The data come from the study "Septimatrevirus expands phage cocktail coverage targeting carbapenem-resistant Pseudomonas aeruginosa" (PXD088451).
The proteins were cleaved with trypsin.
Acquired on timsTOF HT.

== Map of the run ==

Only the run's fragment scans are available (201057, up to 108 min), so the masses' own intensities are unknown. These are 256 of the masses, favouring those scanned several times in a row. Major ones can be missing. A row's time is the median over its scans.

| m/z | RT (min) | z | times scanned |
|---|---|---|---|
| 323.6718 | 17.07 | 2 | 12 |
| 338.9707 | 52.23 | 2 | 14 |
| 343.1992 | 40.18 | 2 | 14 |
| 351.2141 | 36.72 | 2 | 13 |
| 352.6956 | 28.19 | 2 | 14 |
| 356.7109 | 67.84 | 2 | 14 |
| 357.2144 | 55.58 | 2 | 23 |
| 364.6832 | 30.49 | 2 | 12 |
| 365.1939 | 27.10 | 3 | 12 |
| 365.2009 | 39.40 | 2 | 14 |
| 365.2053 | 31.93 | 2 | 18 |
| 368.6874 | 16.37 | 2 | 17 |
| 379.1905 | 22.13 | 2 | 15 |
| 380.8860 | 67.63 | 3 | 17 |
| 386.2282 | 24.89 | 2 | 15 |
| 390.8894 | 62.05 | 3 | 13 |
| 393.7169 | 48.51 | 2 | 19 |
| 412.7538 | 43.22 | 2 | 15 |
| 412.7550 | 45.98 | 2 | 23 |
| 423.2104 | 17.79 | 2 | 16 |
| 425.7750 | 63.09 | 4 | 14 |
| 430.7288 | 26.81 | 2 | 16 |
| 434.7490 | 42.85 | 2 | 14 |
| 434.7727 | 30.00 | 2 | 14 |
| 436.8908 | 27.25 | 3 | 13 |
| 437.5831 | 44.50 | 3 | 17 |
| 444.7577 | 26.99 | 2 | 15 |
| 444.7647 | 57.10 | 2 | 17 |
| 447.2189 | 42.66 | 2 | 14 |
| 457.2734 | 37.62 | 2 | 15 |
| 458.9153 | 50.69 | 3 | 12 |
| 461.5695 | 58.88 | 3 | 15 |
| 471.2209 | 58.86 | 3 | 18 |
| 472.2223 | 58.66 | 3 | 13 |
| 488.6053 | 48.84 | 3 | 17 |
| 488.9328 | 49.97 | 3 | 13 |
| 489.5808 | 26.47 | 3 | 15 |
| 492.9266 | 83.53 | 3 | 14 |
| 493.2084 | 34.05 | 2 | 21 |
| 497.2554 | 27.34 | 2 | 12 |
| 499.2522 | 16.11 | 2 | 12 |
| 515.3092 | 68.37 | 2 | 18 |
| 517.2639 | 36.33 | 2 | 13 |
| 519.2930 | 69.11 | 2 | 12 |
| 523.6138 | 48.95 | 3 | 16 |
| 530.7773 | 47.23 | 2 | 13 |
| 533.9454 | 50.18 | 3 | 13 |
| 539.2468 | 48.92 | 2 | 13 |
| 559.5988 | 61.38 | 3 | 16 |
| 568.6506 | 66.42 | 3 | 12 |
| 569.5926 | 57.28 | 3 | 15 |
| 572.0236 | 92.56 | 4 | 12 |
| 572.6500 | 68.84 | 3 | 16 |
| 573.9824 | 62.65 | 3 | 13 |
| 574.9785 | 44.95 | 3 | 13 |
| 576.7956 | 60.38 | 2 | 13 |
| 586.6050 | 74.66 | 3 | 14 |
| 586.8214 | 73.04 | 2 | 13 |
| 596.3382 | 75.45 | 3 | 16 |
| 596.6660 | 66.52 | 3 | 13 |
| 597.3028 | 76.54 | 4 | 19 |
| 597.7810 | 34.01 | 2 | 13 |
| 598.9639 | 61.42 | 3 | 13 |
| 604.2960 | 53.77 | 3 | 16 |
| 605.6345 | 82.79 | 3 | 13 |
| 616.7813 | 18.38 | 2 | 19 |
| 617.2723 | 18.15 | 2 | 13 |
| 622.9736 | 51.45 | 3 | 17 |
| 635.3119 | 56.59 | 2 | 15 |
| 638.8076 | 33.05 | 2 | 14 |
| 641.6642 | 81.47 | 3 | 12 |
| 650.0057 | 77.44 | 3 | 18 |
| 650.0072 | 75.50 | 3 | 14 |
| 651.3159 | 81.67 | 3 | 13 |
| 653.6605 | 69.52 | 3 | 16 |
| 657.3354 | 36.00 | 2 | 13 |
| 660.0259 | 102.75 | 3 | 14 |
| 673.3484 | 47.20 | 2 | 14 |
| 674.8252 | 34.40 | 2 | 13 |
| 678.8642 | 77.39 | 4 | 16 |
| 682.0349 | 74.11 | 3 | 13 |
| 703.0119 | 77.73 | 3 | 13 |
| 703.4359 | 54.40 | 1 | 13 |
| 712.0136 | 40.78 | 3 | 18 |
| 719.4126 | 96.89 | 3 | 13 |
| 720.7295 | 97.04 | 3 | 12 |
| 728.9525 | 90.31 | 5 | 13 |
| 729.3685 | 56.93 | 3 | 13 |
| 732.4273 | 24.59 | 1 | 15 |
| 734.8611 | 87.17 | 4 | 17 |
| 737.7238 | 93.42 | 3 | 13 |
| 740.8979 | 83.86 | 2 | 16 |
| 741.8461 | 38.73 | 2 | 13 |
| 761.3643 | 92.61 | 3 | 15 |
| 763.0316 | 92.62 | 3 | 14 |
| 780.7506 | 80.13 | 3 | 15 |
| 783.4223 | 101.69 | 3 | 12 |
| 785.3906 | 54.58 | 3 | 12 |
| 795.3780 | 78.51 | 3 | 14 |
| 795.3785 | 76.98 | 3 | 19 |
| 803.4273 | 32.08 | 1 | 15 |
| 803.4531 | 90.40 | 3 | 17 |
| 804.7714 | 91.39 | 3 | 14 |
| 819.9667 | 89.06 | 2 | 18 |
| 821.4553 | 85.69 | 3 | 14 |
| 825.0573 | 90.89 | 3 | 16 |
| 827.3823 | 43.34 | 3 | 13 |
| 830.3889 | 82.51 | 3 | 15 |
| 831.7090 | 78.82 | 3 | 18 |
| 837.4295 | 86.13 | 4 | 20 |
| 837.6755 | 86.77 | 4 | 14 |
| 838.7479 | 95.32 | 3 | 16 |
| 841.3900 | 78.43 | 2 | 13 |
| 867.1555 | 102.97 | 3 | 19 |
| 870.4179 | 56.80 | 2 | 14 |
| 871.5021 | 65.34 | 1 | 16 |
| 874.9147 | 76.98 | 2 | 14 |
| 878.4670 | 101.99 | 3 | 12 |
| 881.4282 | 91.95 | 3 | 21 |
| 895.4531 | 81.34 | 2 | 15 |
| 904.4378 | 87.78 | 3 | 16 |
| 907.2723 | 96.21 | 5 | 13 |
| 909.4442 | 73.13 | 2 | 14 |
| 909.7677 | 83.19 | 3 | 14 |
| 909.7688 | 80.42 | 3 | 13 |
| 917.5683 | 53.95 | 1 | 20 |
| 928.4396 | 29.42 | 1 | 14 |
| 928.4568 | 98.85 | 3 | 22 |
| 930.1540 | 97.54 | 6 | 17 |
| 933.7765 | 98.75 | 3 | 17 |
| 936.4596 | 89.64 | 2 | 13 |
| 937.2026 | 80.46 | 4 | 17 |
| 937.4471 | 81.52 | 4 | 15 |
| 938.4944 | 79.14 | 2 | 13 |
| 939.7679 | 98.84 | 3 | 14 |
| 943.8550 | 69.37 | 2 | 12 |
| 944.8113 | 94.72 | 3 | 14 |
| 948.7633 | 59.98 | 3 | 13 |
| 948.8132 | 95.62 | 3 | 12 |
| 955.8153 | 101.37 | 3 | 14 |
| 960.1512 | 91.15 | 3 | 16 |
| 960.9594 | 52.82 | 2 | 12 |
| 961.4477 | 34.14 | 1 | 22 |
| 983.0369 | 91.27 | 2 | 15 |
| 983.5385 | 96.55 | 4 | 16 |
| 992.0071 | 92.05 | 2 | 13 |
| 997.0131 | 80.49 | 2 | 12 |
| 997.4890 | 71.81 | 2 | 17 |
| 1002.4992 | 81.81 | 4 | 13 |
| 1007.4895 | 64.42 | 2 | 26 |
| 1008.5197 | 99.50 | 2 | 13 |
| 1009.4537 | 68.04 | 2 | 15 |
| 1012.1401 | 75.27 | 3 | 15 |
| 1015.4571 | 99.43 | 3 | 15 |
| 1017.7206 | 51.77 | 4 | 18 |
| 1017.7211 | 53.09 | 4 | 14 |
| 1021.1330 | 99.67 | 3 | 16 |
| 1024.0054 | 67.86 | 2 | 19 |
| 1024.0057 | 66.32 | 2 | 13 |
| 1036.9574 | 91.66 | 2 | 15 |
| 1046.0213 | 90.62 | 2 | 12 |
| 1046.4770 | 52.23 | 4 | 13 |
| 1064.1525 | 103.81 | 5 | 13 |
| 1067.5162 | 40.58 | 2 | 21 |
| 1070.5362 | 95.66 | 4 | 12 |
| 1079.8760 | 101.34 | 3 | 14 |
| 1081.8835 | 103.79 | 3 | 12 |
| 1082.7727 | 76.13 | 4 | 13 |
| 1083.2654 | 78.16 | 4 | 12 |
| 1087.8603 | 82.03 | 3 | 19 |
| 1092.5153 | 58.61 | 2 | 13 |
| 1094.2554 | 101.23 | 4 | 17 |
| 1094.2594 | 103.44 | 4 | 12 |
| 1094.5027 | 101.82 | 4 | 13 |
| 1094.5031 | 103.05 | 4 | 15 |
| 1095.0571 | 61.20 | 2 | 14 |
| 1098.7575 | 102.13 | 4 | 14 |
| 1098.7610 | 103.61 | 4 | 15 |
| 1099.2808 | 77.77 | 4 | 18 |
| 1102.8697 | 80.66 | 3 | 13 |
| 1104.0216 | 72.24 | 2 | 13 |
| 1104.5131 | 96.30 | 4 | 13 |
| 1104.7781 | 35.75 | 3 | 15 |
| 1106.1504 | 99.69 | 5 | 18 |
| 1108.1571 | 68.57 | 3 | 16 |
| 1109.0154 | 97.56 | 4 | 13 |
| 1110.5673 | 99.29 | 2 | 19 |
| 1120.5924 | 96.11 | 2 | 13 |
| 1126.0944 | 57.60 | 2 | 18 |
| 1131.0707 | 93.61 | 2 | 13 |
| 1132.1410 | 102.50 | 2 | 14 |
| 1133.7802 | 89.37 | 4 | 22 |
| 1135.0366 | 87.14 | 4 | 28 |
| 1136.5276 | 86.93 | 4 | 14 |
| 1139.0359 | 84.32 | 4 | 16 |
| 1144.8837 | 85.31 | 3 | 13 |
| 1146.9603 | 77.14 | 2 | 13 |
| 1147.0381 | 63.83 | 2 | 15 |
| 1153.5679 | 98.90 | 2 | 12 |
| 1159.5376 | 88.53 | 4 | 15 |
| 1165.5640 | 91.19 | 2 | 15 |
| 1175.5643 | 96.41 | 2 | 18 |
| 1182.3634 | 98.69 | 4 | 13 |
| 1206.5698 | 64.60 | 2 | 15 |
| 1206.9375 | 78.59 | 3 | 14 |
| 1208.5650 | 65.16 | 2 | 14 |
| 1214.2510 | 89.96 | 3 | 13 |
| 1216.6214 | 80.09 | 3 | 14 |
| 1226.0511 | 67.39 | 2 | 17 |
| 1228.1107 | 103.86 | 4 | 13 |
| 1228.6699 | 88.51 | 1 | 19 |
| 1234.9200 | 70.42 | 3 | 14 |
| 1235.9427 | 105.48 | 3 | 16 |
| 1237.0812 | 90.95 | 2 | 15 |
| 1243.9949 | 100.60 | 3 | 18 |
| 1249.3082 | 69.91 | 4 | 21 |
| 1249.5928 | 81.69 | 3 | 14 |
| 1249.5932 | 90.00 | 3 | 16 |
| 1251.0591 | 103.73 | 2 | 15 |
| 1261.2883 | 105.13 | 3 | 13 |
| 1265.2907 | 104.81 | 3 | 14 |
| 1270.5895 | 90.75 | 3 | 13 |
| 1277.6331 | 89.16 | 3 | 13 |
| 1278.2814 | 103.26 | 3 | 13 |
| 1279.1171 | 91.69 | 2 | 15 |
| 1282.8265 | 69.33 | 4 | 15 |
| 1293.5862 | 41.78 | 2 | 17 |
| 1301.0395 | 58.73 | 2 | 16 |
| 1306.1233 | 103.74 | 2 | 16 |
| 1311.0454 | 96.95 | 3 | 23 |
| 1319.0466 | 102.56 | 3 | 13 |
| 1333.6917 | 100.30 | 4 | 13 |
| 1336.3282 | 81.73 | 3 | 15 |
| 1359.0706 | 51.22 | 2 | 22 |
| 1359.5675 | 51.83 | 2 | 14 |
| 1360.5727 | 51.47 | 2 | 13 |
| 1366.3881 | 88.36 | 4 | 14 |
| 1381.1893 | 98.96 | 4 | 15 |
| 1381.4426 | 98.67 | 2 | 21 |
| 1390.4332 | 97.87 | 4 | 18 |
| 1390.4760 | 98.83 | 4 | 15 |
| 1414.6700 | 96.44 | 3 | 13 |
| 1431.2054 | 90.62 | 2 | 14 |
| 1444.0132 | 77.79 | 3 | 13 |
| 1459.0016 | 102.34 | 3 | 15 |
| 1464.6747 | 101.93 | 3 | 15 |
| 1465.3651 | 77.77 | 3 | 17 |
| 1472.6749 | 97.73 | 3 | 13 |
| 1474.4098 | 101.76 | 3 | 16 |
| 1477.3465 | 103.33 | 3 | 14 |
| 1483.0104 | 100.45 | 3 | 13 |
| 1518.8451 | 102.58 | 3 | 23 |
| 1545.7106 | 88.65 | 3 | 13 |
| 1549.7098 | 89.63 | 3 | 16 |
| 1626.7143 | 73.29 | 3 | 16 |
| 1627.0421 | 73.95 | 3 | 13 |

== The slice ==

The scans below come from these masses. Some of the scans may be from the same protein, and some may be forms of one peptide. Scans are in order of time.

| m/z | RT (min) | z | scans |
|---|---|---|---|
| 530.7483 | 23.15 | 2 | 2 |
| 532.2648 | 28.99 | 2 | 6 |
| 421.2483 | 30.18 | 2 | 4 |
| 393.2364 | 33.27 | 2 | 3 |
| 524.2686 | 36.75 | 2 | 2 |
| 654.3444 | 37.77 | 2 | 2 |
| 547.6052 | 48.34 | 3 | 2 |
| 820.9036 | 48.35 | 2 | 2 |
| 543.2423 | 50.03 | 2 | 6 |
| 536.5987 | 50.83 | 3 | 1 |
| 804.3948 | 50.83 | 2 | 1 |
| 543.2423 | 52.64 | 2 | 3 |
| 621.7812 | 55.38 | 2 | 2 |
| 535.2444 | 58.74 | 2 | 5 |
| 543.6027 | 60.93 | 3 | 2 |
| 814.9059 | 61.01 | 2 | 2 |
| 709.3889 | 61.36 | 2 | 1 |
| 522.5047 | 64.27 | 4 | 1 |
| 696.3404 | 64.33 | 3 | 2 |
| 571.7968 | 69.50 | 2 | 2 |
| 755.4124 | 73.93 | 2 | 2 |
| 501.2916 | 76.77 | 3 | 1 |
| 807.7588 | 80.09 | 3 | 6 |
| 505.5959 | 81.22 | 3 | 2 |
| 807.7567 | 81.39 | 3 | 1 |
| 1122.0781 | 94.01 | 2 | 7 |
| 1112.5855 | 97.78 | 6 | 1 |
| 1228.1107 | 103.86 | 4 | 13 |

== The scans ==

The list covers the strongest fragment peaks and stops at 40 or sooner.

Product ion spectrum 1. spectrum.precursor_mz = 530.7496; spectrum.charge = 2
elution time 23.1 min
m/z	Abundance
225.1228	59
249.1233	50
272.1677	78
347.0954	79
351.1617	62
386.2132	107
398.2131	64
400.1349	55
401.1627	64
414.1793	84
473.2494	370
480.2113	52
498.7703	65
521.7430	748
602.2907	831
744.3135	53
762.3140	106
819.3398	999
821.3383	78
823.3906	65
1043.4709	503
Possible peptides: {"QIGC(cam)ESNPR": 0.99}
Assigned peaks: 819.3398 y7 | 602.2907 y5 | 521.7430 parent-H2O^2+ | 473.2494 y4 | 386.2132 y3 | 762.3140 y6 | 272.1677 y2 | 401.1627 y7-H2O^2+ | 225.1228 b2-NH3 | 744.3135 y6-H2O

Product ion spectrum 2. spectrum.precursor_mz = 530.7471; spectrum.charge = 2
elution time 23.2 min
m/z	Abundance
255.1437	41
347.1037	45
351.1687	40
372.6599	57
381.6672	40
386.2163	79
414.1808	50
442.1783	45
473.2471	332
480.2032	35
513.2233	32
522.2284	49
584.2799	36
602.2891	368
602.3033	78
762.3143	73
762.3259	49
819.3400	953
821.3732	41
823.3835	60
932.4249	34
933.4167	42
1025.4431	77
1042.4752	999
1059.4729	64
Same precursor as scan 1 and at about the same time. The peaks in common include that scan's y3, y4, y5, y6 and y7.
Possible peptides: {"QIGC(cam)ESNPR": 0.99}
Assigned peaks: 819.3400 y7 | 602.2891 y5 | 473.2471 y4 | 386.2163 y3 | 762.3143 y6 | 372.6599 y6-H2O^2+ | 522.2284 parent-NH3^2+ | 347.1037 int. GC(cam)E | 442.1783 b4-NH3 | 255.1437 y2-NH3 | 381.6672 y6^2+ | 584.2799 y5-H2O | 932.4249 y8

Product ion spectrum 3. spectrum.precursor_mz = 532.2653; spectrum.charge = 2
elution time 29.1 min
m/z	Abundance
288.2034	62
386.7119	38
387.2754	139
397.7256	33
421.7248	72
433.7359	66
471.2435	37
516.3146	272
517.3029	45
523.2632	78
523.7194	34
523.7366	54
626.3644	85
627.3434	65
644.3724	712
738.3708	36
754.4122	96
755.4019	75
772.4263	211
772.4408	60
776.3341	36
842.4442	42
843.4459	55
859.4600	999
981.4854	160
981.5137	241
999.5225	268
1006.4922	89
Possible peptides: {"GM(ox)SQQEVLR": 0.99}
Assigned peaks: 859.4600 y7 | 644.3724 y5 | 516.3146 y4 | 772.4263 y6 | 387.2754 y3 | 754.4122 y6-H2O | 1006.4922 y8 | 626.3644 y5-H2O | 523.2632 parent-H2O^2+ | 755.4019 y6-NH3 | 421.7248 y7-NH3^2+ | 627.3434 y5-NH3 | 288.2034 y2 | 842.4442 y7-NH3 | 386.7119 y6^2+ | 776.3341 b7

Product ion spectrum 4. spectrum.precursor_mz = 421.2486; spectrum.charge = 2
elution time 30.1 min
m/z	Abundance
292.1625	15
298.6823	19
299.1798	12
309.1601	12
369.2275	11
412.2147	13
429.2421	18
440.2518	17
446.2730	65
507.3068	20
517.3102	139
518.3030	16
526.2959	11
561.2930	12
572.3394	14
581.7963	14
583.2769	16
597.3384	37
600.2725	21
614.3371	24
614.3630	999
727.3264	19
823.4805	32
Possible peptides: {"QVPAGTIR": 0.80, "none of these": 0.20}
Assigned peaks: 614.3630 y6 | 517.3102 y5 | 446.2730 y4 | 597.3384 y6-NH3 | 298.6823 y6-H2O^2+ | 429.2421 y4-NH3 | 440.2518 int. PAGTI

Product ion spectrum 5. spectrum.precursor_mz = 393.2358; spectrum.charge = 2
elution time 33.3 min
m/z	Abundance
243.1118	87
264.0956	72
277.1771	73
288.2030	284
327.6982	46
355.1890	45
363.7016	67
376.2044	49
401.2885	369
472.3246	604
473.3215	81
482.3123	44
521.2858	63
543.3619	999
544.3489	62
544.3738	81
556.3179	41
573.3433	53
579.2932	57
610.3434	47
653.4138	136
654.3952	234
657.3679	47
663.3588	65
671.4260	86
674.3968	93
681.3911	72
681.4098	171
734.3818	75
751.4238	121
Possible peptides: {"NQAAILR": 0.95}
Assigned peaks: 543.3619 y5 | 472.3246 y4 | 401.2885 y3 | 288.2030 y2 | 654.3952 y6-NH3 | 243.1118 b2 | 671.4260 y6 | 327.6982 y6-NH3^2+

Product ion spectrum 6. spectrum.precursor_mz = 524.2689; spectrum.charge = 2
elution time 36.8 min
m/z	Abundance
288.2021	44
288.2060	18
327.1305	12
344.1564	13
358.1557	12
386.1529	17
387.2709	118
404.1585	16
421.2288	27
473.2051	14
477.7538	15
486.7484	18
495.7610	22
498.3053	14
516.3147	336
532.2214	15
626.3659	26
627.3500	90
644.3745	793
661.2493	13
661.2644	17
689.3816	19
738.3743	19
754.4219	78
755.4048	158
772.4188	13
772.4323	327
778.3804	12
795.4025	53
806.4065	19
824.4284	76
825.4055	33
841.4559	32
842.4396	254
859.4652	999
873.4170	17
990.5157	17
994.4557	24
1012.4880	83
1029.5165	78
Against scan 3, this peptide measures about 15.99 Da lighter. Recurring here: scan 3's y2, y3, y4, y5, y6 and y7. Moved by the same mass: scan 3's y8 to 990.5157.
Possible peptides: {"GMSQQEVLR": 0.99}
Assigned peaks: 859.4652 y7 | 644.3745 y5 | 516.3147 y4 | 772.4323 y6 | 842.4396 y7-NH3 | 755.4048 y6-NH3 | 387.2709 y3 | 627.3500 y5-NH3 | 754.4219 y6-H2O | 288.2021 y2 | 841.4559 y7-H2O | 421.2288 y7-H2O^2+ | 626.3659 y5-H2O | 495.7610 y8^2+ | 486.7484 y8-H2O^2+ | 873.4170 b8 | 386.1529 b4-H2O | 990.5157 y8 | 661.2644 b6 | 404.1585 b4 | 532.2214 b5 | 498.3053 y4-H2O | 344.1564 int. SQQ

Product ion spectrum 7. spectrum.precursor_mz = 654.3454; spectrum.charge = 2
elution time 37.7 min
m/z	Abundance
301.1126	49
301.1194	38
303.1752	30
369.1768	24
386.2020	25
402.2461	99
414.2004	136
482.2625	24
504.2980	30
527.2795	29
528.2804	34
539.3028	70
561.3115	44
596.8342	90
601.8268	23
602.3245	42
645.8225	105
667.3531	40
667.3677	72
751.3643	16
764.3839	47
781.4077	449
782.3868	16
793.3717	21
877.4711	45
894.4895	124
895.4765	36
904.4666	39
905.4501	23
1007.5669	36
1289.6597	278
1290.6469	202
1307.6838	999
Possible peptides: {"DANLINQHVQR": 0.99}
Assigned peaks: 1307.6838 parent | 781.4077 y6 | 414.2004 b4 | 894.4895 y7 | 645.8225 parent-NH3^2+ | 402.2461 y3 | 596.8342 y10^2+ | 667.3677 y5 | 539.3028 y4 | 301.1126 b3 | 764.3839 y6-NH3 | 877.4711 y7-NH3 | 561.3115 y9^2+ | 1007.5669 y8 | 303.1752 y2 | 504.2980 y8^2+ | 527.2795 b5 | 386.2020 a4 | 751.3643 b7-H2O

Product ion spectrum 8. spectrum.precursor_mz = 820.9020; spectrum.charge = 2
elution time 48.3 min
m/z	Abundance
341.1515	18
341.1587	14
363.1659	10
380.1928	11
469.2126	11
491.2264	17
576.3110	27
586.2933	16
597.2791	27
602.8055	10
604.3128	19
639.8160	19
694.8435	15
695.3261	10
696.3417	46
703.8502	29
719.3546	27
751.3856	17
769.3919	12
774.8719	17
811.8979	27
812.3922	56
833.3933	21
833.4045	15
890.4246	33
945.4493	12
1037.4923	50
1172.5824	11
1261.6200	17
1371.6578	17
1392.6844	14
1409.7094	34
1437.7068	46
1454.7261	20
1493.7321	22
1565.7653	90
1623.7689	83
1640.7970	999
Possible peptides: {"FSQQLFGHVQQHQG": 0.99}
Assigned peaks: 1640.7970 parent | 1565.7653 b13 | 812.3922 parent-NH3^2+ | 1037.4923 y9 | 1437.7068 b12 | 696.3417 y6 | 1409.7094 a12 | 890.4246 y8 | 703.8502 y12^2+ | 576.3110 a5 | 719.3546 b12^2+ | 597.2791 y5 | 811.8979 parent-H2O^2+ | 1493.7321 y13 | 639.8160 y11^2+ | 604.3128 b5 | 774.8719 b13-NH3^2+ | 491.2264 b4 | 751.3856 b6 | 1261.6200 y11-NH3 | 586.2933 b5-H2O | 833.4045 y7 | 341.1587 y3 | 945.4493 b8 | 469.2126 y4 | 1172.5824 b10 | 695.3261 y12-NH3^2+ | 363.1659 b3

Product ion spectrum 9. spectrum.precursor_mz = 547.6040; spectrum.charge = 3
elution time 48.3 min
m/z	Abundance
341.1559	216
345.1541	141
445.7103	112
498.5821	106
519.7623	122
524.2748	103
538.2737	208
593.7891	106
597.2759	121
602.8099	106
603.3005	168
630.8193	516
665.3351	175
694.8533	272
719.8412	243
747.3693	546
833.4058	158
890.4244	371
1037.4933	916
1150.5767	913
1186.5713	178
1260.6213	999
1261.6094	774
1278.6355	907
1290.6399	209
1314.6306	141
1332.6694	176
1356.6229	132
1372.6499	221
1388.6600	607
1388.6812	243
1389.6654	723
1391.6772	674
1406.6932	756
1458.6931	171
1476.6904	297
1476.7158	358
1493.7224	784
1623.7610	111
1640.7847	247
The same neutral mass as scan 8, in a different charge state and at about the same time. The peaks in common include scan 8's y3, y5, y7, y8, y9 and y13.
Possible peptides: {"FSQQLFGHVQQHQG": 0.99}
Assigned peaks: 1037.4933 y9 | 1150.5767 y10 | 1278.6355 y11 | 1493.7224 y13 | 1261.6094 y11-NH3 | 1406.6932 y12 | 1389.6654 y12-NH3 | 747.3693 y13^2+ | 890.4244 y8 | 1476.6904 y13-NH3 | 1640.7847 parent | 341.1559 y3 | 833.4058 y7 | 345.1541 b3-H2O | 597.2759 y5 | 445.7103 y8^2+ | 498.5821 y13^3+

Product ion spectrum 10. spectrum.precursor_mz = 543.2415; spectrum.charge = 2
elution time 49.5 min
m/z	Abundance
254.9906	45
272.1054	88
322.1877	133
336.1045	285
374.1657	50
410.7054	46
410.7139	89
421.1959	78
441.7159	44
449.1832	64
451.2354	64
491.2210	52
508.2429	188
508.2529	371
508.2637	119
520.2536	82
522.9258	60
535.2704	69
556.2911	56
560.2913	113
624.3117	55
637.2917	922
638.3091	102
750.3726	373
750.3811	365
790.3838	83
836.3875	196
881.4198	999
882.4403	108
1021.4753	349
Possible peptides: {"GM(ox)MLEGEFR": 0.95}
Assigned peaks: 881.4198 y7 | 637.2917 y5 | 508.2529 y4 | 750.3811 y6 | 336.1045 b3 | 322.1877 y2 | 272.1054 b3-CH4SO | 421.1959 a4 | 451.2354 y3 | 449.1832 b4 | 491.2210 y4-NH3

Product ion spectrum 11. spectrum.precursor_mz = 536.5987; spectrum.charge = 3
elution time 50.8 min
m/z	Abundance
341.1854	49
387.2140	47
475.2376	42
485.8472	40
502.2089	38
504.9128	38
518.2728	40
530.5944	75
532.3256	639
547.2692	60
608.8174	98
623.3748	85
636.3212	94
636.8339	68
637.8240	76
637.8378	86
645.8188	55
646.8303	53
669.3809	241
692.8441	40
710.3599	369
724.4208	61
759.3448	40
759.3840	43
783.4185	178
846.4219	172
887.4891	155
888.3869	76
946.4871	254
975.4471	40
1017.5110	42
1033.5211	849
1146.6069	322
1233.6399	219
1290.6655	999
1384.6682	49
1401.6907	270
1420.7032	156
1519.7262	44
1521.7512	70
Possible peptides: {"STEGSISYNHPFIR": 0.99}
Assigned peaks: 1290.6655 y11 | 1033.5211 y8 | 532.3256 y4 | 710.3599 y12^2+ | 1146.6069 y9 | 1401.6907 y12-H2O | 946.4871 y7 | 669.3809 y5 | 1233.6399 y10 | 783.4185 y6 | 608.8174 y10-NH3^2+ | 530.5944 parent-H2O^3+ | 636.8339 y11-H2O^2+ | 502.2089 int. SYNH

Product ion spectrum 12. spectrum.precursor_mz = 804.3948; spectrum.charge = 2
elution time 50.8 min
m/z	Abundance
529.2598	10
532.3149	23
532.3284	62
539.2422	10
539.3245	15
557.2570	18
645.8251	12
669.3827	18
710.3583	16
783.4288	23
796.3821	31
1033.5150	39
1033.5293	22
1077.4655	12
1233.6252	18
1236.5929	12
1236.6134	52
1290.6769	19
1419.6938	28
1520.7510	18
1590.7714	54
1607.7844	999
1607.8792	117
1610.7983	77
The same neutral mass as scan 11, in a different charge state and at about the same time. The peaks in common include that scan's y4, y5, y6, y8, y10, y11 and y12^2+.
Possible peptides: {"STEGSISYNHPFIR": 0.99}
Assigned peaks: 1607.7844 parent | 532.3284 y4 | 1033.5150 y8 | 1419.6938 y12 | 783.4288 y6 | 1290.6769 y11 | 557.2570 b6-H2O | 1520.7510 y13 | 1233.6252 y10 | 669.3827 y5 | 710.3583 y12^2+ | 645.8251 y11^2+

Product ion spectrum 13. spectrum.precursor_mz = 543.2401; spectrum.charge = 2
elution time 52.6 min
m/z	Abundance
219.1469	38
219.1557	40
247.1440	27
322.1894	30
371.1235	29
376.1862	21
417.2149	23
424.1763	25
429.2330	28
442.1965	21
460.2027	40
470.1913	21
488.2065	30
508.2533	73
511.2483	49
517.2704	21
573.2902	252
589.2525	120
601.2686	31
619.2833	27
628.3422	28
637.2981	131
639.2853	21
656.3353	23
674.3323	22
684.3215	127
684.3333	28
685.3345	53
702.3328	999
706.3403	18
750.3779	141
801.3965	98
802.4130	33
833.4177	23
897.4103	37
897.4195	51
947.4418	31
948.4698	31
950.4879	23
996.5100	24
Same precursor as scan 10, but 3 min later. A modification may sit on another residue here, which would move the fragments between the two sites. Shared peaks include that scan's y2, y4, y5 and y6.
Possible peptides: {"GMM(ox)LEGEFR": 0.98}
Assigned peaks: 750.3779 y6 | 637.2981 y5 | 508.2533 y4 | 897.4103 y7 | 322.1894 y2 | 619.2833 y5-H2O | 833.4177 y7-CH4SO

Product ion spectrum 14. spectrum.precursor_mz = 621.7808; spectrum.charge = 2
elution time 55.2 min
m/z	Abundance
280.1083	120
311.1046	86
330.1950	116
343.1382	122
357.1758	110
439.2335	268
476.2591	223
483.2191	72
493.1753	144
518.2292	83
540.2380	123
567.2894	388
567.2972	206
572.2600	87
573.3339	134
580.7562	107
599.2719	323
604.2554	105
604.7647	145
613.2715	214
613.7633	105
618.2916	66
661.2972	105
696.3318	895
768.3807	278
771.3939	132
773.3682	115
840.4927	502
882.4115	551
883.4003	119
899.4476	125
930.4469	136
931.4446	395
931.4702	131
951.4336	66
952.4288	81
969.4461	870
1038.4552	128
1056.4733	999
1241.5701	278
Possible peptides: {"WSSWEQYTR": 0.99}
Assigned peaks: 1056.4733 y8 | 696.3318 y5 | 969.4461 y7 | 882.4115 y6 | 567.2894 y4 | 439.2335 y3 | 613.2715 parent-NH3^2+ | 1038.4552 y8-H2O | 343.1382 b3-H2O | 951.4336 y7-H2O

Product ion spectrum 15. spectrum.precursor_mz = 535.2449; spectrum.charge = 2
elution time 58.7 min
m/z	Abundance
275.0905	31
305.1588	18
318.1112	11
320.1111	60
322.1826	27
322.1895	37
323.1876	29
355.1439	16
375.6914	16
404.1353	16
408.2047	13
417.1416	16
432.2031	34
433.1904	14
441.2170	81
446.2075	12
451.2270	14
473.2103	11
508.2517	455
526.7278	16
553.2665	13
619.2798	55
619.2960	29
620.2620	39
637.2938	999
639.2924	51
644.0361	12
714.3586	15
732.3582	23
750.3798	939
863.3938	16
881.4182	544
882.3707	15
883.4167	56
Relative to scan 13, this peptide measures about 15.99 Da lighter. Recurring here: scan 13's y2, y4, y5 and y6. Moved by the same mass: scan 13's y7 to 881.4182.
Possible peptides: {"GMMLEGEFR": 0.99}
Assigned peaks: 637.2938 y5 | 750.3798 y6 | 881.4182 y7 | 508.2517 y4 | 441.2170 y7^2+ | 320.1111 b3 | 619.2798 y5-H2O | 620.2620 y5-NH3 | 322.1895 y2 | 432.2031 y7-H2O^2+ | 732.3582 y6-H2O | 305.1588 y2-NH3 | 375.6914 y6^2+ | 863.3938 y7-H2O | 526.7278 parent-NH3^2+ | 433.1904 b4 | 451.2270 y3

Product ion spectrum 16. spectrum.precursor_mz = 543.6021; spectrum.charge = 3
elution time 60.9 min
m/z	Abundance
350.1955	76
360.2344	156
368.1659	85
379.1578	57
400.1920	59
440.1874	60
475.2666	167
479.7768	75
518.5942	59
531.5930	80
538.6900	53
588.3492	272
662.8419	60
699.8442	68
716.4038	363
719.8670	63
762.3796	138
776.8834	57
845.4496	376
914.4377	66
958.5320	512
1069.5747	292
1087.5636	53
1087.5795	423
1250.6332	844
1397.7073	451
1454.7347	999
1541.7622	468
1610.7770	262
Possible peptides: {"SSGFYELEQLDGKR": 0.99}
Assigned peaks: 1454.7347 y12 | 1250.6332 y10 | 958.5320 y8 | 1541.7622 y13 | 1397.7073 y11 | 1087.5795 y9 | 845.4496 y7 | 716.4038 y6 | 1069.5747 y9-H2O | 588.3492 y5 | 475.2666 y4 | 360.2344 y3 | 762.3796 y13-H2O^2+ | 350.1955 y6-NH3^2+ | 479.7768 y8^2+ | 379.1578 b4

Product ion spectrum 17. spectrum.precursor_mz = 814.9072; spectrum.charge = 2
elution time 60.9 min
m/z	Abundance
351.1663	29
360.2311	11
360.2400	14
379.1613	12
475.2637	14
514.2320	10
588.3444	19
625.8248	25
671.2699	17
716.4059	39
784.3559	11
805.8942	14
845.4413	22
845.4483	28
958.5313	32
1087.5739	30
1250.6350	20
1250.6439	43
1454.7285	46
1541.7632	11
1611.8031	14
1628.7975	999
The same neutral mass as scan 16, at another charge and at about the same time. Recurring here: scan 16's y5, y6, y7, y8, y9, y10, y12 and y13.
Possible peptides: {"SSGFYELEQLDGKR": 0.99}
Assigned peaks: 1628.7975 parent | 1454.7285 y12 | 716.4059 y6 | 958.5313 y8 | 1087.5739 y9 | 351.1663 a4 | 845.4483 y7 | 625.8248 y10^2+ | 1250.6350 y10 | 588.3444 y5 | 671.2699 b6 | 475.2637 y4 | 805.8942 parent-H2O^2+ | 379.1613 b4 | 1541.7632 y13 | 360.2311 y3 | 784.3559 b7

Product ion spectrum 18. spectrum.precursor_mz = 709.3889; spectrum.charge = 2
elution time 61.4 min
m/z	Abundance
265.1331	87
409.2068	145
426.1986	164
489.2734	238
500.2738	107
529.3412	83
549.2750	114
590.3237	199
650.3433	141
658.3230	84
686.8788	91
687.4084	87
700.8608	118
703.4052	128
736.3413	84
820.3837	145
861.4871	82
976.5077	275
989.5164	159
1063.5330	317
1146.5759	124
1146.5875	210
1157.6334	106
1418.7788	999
Possible peptides: {"GALLSDGTLTVSAGR": 0.90}
Assigned peaks: 1063.5330 y11 | 976.5077 y10 | 489.2734 y5 | 590.3237 y6 | 703.4052 y7 | 700.8608 parent-NH3^2+ | 861.4871 y9

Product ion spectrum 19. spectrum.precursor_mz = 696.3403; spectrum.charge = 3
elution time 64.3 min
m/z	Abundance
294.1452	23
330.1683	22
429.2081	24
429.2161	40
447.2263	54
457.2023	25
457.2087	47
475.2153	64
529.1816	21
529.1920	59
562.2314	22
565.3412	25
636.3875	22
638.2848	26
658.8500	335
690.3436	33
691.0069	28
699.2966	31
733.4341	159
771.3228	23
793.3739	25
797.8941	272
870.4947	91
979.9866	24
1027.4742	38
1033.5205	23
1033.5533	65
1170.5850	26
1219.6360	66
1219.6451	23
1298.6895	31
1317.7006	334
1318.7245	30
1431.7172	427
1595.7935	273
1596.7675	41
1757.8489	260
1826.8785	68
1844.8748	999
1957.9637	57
Possible peptides: {"ELSYYDPWYHPAPALHK": 0.99}
Assigned peaks: 1844.8748 y15 | 1431.7172 y12 | 658.8500 y11^2+ | 797.8941 y13^2+ | 1757.8489 y14 | 733.4341 y7 | 870.4947 y8 | 1826.8785 y15-H2O | 1219.6360 y10 | 1033.5533 y9 | 475.2153 b4-H2O | 529.1920 int. SYYD | 1957.9637 y16 | 690.3436 parent-H2O^3+ | 638.2848 b5-H2O | 565.3412 y5 | 771.3228 b6 | 636.3875 y6 | 330.1683 b3 | 562.2314 int. YDPW

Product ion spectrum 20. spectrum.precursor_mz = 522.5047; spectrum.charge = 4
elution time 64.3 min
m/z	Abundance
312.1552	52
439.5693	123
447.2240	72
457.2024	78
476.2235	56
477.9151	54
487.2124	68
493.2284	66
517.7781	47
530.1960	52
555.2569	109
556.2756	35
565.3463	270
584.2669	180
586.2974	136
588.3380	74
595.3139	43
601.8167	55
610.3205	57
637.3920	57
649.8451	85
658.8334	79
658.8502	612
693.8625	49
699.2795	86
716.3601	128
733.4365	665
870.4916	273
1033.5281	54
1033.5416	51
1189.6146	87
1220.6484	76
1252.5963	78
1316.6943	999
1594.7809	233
The same neutral mass as scan 19, at another charge and at about the same time. Recurring here: that scan's y5, y7, y8, y9 and y11^2+.
Possible peptides: {"ELSYYDPWYHPAPALHK": 0.99}
Assigned peaks: 1316.6943 y11 | 733.4365 y7 | 658.8502 y11^2+ | 870.4916 y8 | 565.3463 y5 | 1594.7809 y13 | 716.3601 y12^2+ | 439.5693 y11^3+ | 487.2124 int. WYH | 493.2284 b4 | 610.3205 y10^2+ | 601.8167 y10-NH3^2+ | 477.9151 y12^3+ | 312.1552 b3-H2O | 1033.5416 y9

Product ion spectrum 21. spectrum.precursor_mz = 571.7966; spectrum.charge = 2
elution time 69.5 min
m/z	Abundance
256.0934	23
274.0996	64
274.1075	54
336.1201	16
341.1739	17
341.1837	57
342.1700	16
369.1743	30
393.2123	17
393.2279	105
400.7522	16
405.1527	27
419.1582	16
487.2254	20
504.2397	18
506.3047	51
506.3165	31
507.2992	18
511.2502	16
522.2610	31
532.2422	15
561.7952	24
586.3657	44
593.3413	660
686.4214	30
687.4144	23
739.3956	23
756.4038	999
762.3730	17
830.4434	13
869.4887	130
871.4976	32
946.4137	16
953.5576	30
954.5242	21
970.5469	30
Possible peptides: {"GDTLYSIAFR": 0.99}
Assigned peaks: 756.4038 y6 | 593.3413 y5 | 869.4887 y7 | 393.2279 y3 | 274.0996 b3 | 506.3047 y4 | 369.1743 b4-H2O | 970.5469 y8 | 256.0934 b3-H2O | 532.2422 b5-H2O

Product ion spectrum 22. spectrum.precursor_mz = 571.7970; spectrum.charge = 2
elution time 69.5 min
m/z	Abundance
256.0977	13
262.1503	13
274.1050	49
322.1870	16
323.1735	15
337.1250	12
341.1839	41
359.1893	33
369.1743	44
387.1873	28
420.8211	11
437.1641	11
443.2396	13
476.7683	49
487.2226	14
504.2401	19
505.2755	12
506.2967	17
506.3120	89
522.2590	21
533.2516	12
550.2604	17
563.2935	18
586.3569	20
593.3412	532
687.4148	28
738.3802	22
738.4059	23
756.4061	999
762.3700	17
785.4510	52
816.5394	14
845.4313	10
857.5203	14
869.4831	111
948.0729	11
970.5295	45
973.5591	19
The same precursor as scan 21 and at about the same time. Recurring here: scan 21's b3, y4, y5, y6, y7 and y8.
Possible peptides: {"GDTLYSIAFR": 0.99}
Assigned peaks: 756.4061 y6 | 593.3412 y5 | 869.4831 y7 | 506.3120 y4 | 274.1050 b3 | 476.7683 y8-H2O^2+ | 970.5295 y8 | 369.1743 b4-H2O | 387.1873 b4 | 738.4059 y6-H2O | 522.2590 a5 | 563.2935 parent-NH3^2+ | 550.2604 b5 | 322.1870 y2 | 256.0977 b3-H2O

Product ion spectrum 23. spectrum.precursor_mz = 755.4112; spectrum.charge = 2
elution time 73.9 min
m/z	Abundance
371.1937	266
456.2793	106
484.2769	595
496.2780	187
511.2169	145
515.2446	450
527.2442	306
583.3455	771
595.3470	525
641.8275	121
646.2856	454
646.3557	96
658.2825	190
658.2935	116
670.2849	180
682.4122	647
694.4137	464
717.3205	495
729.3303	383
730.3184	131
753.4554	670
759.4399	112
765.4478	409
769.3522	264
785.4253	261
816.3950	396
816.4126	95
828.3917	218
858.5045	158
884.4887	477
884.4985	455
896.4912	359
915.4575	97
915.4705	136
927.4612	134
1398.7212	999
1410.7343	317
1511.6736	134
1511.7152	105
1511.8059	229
Possible peptides: unknown

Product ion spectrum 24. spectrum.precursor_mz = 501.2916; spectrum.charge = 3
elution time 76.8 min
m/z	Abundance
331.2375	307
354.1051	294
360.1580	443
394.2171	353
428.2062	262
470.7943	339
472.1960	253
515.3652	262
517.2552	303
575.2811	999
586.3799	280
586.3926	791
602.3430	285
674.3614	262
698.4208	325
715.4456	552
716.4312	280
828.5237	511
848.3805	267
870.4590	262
Possible peptides: {"SKPDFVLEAAILAK": 0.99}
Assigned peaks: 575.2811 b5 | 586.3926 y6 | 715.4456 y7 | 828.5237 y8 | 360.1580 int. PDF | 394.2171 b7^2+ | 698.4208 y7-NH3 | 331.2375 y3 | 428.2062 b4 | 515.3652 y5 | 674.3614 b6

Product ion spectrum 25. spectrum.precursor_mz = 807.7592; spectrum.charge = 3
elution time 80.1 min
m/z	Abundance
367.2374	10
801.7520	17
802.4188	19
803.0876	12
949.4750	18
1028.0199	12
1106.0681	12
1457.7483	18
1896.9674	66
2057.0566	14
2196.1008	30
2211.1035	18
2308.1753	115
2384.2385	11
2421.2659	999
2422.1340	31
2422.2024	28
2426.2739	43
Possible peptides: {"IPGVSAPLNN(deam)GTGSHDLALNFGIR": 0.50, "IPGVSAPLN(deam)NGTGSHDLALNFGIR": 0.05, "none of these": 0.45}
Positional isomers that this scan does not fully resolve.
Assigned peaks for the first candidate: 2421.2659 parent | 2308.1753 y23 | 1896.9674 y18 | 1457.7483 y14 | 2211.1035 y22 | 801.7520 parent-H2O^3+ | 1106.0681 y22^2+ | 1028.0199 y20^2+ | 367.2374 b4

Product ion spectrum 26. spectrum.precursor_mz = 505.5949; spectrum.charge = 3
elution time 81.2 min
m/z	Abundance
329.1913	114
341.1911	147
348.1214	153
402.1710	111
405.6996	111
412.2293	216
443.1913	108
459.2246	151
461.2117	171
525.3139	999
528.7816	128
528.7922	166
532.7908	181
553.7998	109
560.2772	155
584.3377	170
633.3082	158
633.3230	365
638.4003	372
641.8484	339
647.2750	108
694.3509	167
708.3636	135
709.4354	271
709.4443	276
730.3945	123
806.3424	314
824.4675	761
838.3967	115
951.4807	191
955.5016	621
Possible peptides: {"TMDLVMDAILAGHK": 0.98}
Assigned peaks: 525.3139 y5 | 824.4675 y8 | 955.5016 y9 | 638.4003 y6 | 633.3230 y12-NH3^2+ | 641.8484 y12^2+ | 806.3424 b7 | 709.4354 y7 | 412.2293 y4 | 461.2117 b4 | 584.3377 y11^2+ | 560.2772 b5 | 348.1214 b3 | 459.2246 int. MDLV | 341.1911 y3 | 443.1913 b4-H2O

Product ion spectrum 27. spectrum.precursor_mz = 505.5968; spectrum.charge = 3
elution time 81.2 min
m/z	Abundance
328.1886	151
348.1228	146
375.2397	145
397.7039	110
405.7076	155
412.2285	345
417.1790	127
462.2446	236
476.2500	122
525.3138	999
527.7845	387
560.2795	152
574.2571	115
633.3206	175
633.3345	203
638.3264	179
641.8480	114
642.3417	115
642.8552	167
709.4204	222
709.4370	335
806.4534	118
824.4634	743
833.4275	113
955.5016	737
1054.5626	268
The same precursor as scan 26 and at about the same time. Recurring here: scan 26's b3, b5, y4, y5, y7, y8, y9 and y12^2+.
Possible peptides: {"TMDLVMDAILAGHK": 0.98}
Assigned peaks: 525.3138 y5 | 824.4634 y8 | 955.5016 y9 | 527.7845 y10^2+ | 412.2285 y4 | 709.4370 y7 | 1054.5626 y10 | 633.3345 y12-NH3^2+ | 560.2795 b5 | 328.1886 int. DLV | 348.1228 b3 | 417.1790 int. VMDA | 806.4534 y8-H2O | 641.8480 y12^2+

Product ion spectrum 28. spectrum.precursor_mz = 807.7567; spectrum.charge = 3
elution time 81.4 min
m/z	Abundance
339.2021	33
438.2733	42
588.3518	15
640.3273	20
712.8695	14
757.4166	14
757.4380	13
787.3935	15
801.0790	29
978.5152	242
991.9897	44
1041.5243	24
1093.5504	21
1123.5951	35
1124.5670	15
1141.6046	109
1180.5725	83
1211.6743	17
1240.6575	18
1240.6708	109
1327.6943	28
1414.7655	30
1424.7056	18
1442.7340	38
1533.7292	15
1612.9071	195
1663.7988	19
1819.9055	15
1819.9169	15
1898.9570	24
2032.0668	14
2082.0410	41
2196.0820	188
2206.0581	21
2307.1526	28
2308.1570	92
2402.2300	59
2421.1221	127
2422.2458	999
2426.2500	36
Possible peptides: {"IPGVSAPLNN(deam)GTGSHDLALNFGIR": 0.20, "IPGVSAPLNNGTGSHDLALNFGIR(cit)": 0.10, "none of these": 0.70}
Positional isomers that this scan does not fully resolve.
Assigned peaks for the first candidate: 2308.1570 y23

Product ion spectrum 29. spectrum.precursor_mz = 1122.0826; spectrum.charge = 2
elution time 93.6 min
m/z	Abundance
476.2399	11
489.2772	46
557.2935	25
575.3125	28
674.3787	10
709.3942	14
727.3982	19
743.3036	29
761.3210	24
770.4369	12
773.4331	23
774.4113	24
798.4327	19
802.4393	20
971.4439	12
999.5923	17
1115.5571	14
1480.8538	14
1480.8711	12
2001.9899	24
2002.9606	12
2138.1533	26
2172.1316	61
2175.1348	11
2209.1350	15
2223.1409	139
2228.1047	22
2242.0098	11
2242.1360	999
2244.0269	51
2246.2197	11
Possible peptides: {"LQSIDGIAVDDWQQVVDSVR": 0.90}
Assigned peaks: 575.3125 y5 | 557.2935 b5 | 2001.9899 y18 | 802.4393 y7 | 727.3982 b7 | 798.4327 b8 | 709.3942 b7-H2O | 770.4369 a8 | 476.2399 y4 | 674.3787 y6

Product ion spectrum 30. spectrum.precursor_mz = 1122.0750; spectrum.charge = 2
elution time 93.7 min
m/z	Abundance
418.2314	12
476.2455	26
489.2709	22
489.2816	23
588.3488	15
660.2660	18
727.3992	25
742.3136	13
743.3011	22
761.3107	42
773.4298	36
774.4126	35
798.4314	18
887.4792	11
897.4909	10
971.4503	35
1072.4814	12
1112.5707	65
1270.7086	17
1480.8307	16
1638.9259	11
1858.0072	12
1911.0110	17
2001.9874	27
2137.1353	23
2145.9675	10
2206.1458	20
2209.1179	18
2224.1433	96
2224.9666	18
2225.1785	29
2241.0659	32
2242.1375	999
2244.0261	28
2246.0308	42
The same precursor as scan 29 and at about the same time. The peaks in common include that scan's b7, b8, y4 and y18.
Possible peptides: {"LQSIDGIAVDDWQQVVDSVR": 0.90}
Assigned peaks: 2001.9874 y18 | 476.2455 y4 | 727.3992 b7 | 798.4314 b8 | 897.4909 b9

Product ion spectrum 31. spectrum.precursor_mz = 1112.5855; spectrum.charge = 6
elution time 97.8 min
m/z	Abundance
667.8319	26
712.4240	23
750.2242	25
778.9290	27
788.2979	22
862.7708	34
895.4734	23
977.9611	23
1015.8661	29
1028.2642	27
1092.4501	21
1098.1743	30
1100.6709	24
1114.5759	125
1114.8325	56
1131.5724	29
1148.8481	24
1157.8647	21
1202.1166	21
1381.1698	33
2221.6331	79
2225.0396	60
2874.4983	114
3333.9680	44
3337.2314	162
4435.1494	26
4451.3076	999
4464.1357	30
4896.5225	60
Possible peptides: no confident match

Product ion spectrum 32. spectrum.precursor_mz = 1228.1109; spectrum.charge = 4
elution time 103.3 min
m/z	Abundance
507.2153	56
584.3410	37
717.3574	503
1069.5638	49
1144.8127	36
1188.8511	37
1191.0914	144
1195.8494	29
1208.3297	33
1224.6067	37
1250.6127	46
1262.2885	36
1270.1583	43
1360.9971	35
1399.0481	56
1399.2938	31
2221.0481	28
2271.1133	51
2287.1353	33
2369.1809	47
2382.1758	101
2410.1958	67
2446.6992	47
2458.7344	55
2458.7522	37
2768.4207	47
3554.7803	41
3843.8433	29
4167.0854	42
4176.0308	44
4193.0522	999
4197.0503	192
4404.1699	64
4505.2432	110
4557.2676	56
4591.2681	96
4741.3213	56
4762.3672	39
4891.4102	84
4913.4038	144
Possible peptides: no reliable match

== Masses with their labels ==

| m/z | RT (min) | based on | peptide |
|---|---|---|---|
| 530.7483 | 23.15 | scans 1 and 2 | QIGC(cam)ESNPR |
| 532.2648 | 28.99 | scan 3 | GM(ox)SQQEVLR |
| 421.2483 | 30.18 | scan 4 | QVPAGTIR (uncertain) |
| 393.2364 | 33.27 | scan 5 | NQAAILR |
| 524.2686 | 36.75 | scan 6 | GMSQQEVLR |
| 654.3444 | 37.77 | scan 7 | DANLINQHVQR |
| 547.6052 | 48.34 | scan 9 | FSQQLFGHVQQHQG |
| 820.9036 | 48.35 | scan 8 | FSQQLFGHVQQHQG |
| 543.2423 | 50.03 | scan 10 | GM(ox)MLEGEFR |
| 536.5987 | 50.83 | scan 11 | STEGSISYNHPFIR |
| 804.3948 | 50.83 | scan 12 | STEGSISYNHPFIR |
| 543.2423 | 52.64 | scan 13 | GMM(ox)LEGEFR |
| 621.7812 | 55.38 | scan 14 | WSSWEQYTR |
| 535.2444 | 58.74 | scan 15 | GMMLEGEFR |
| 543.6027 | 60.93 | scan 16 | SSGFYELEQLDGKR |
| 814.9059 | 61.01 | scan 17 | SSGFYELEQLDGKR |
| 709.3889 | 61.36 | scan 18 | GALLSDGTLTVSAGR |
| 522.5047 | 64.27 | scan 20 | ELSYYDPWYHPAPALHK |
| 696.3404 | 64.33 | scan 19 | ELSYYDPWYHPAPALHK |
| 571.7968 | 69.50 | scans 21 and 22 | GDTLYSIAFR |
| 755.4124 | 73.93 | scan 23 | not assigned |
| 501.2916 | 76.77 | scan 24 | SKPDFVLEAAILAK |
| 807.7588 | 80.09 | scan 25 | IPGVSAPLNN(deam)GTGSHDLALNFGIR (uncertain) |
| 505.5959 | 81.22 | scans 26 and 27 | TMDLVMDAILAGHK |
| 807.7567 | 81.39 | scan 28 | IPGVSAPLNN(deam)GTGSHDLALNFGIR (only a guess) |
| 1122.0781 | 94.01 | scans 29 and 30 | LQSIDGIAVDDWQQVVDSVR |
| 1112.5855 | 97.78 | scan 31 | not assigned |
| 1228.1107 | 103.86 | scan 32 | not assigned |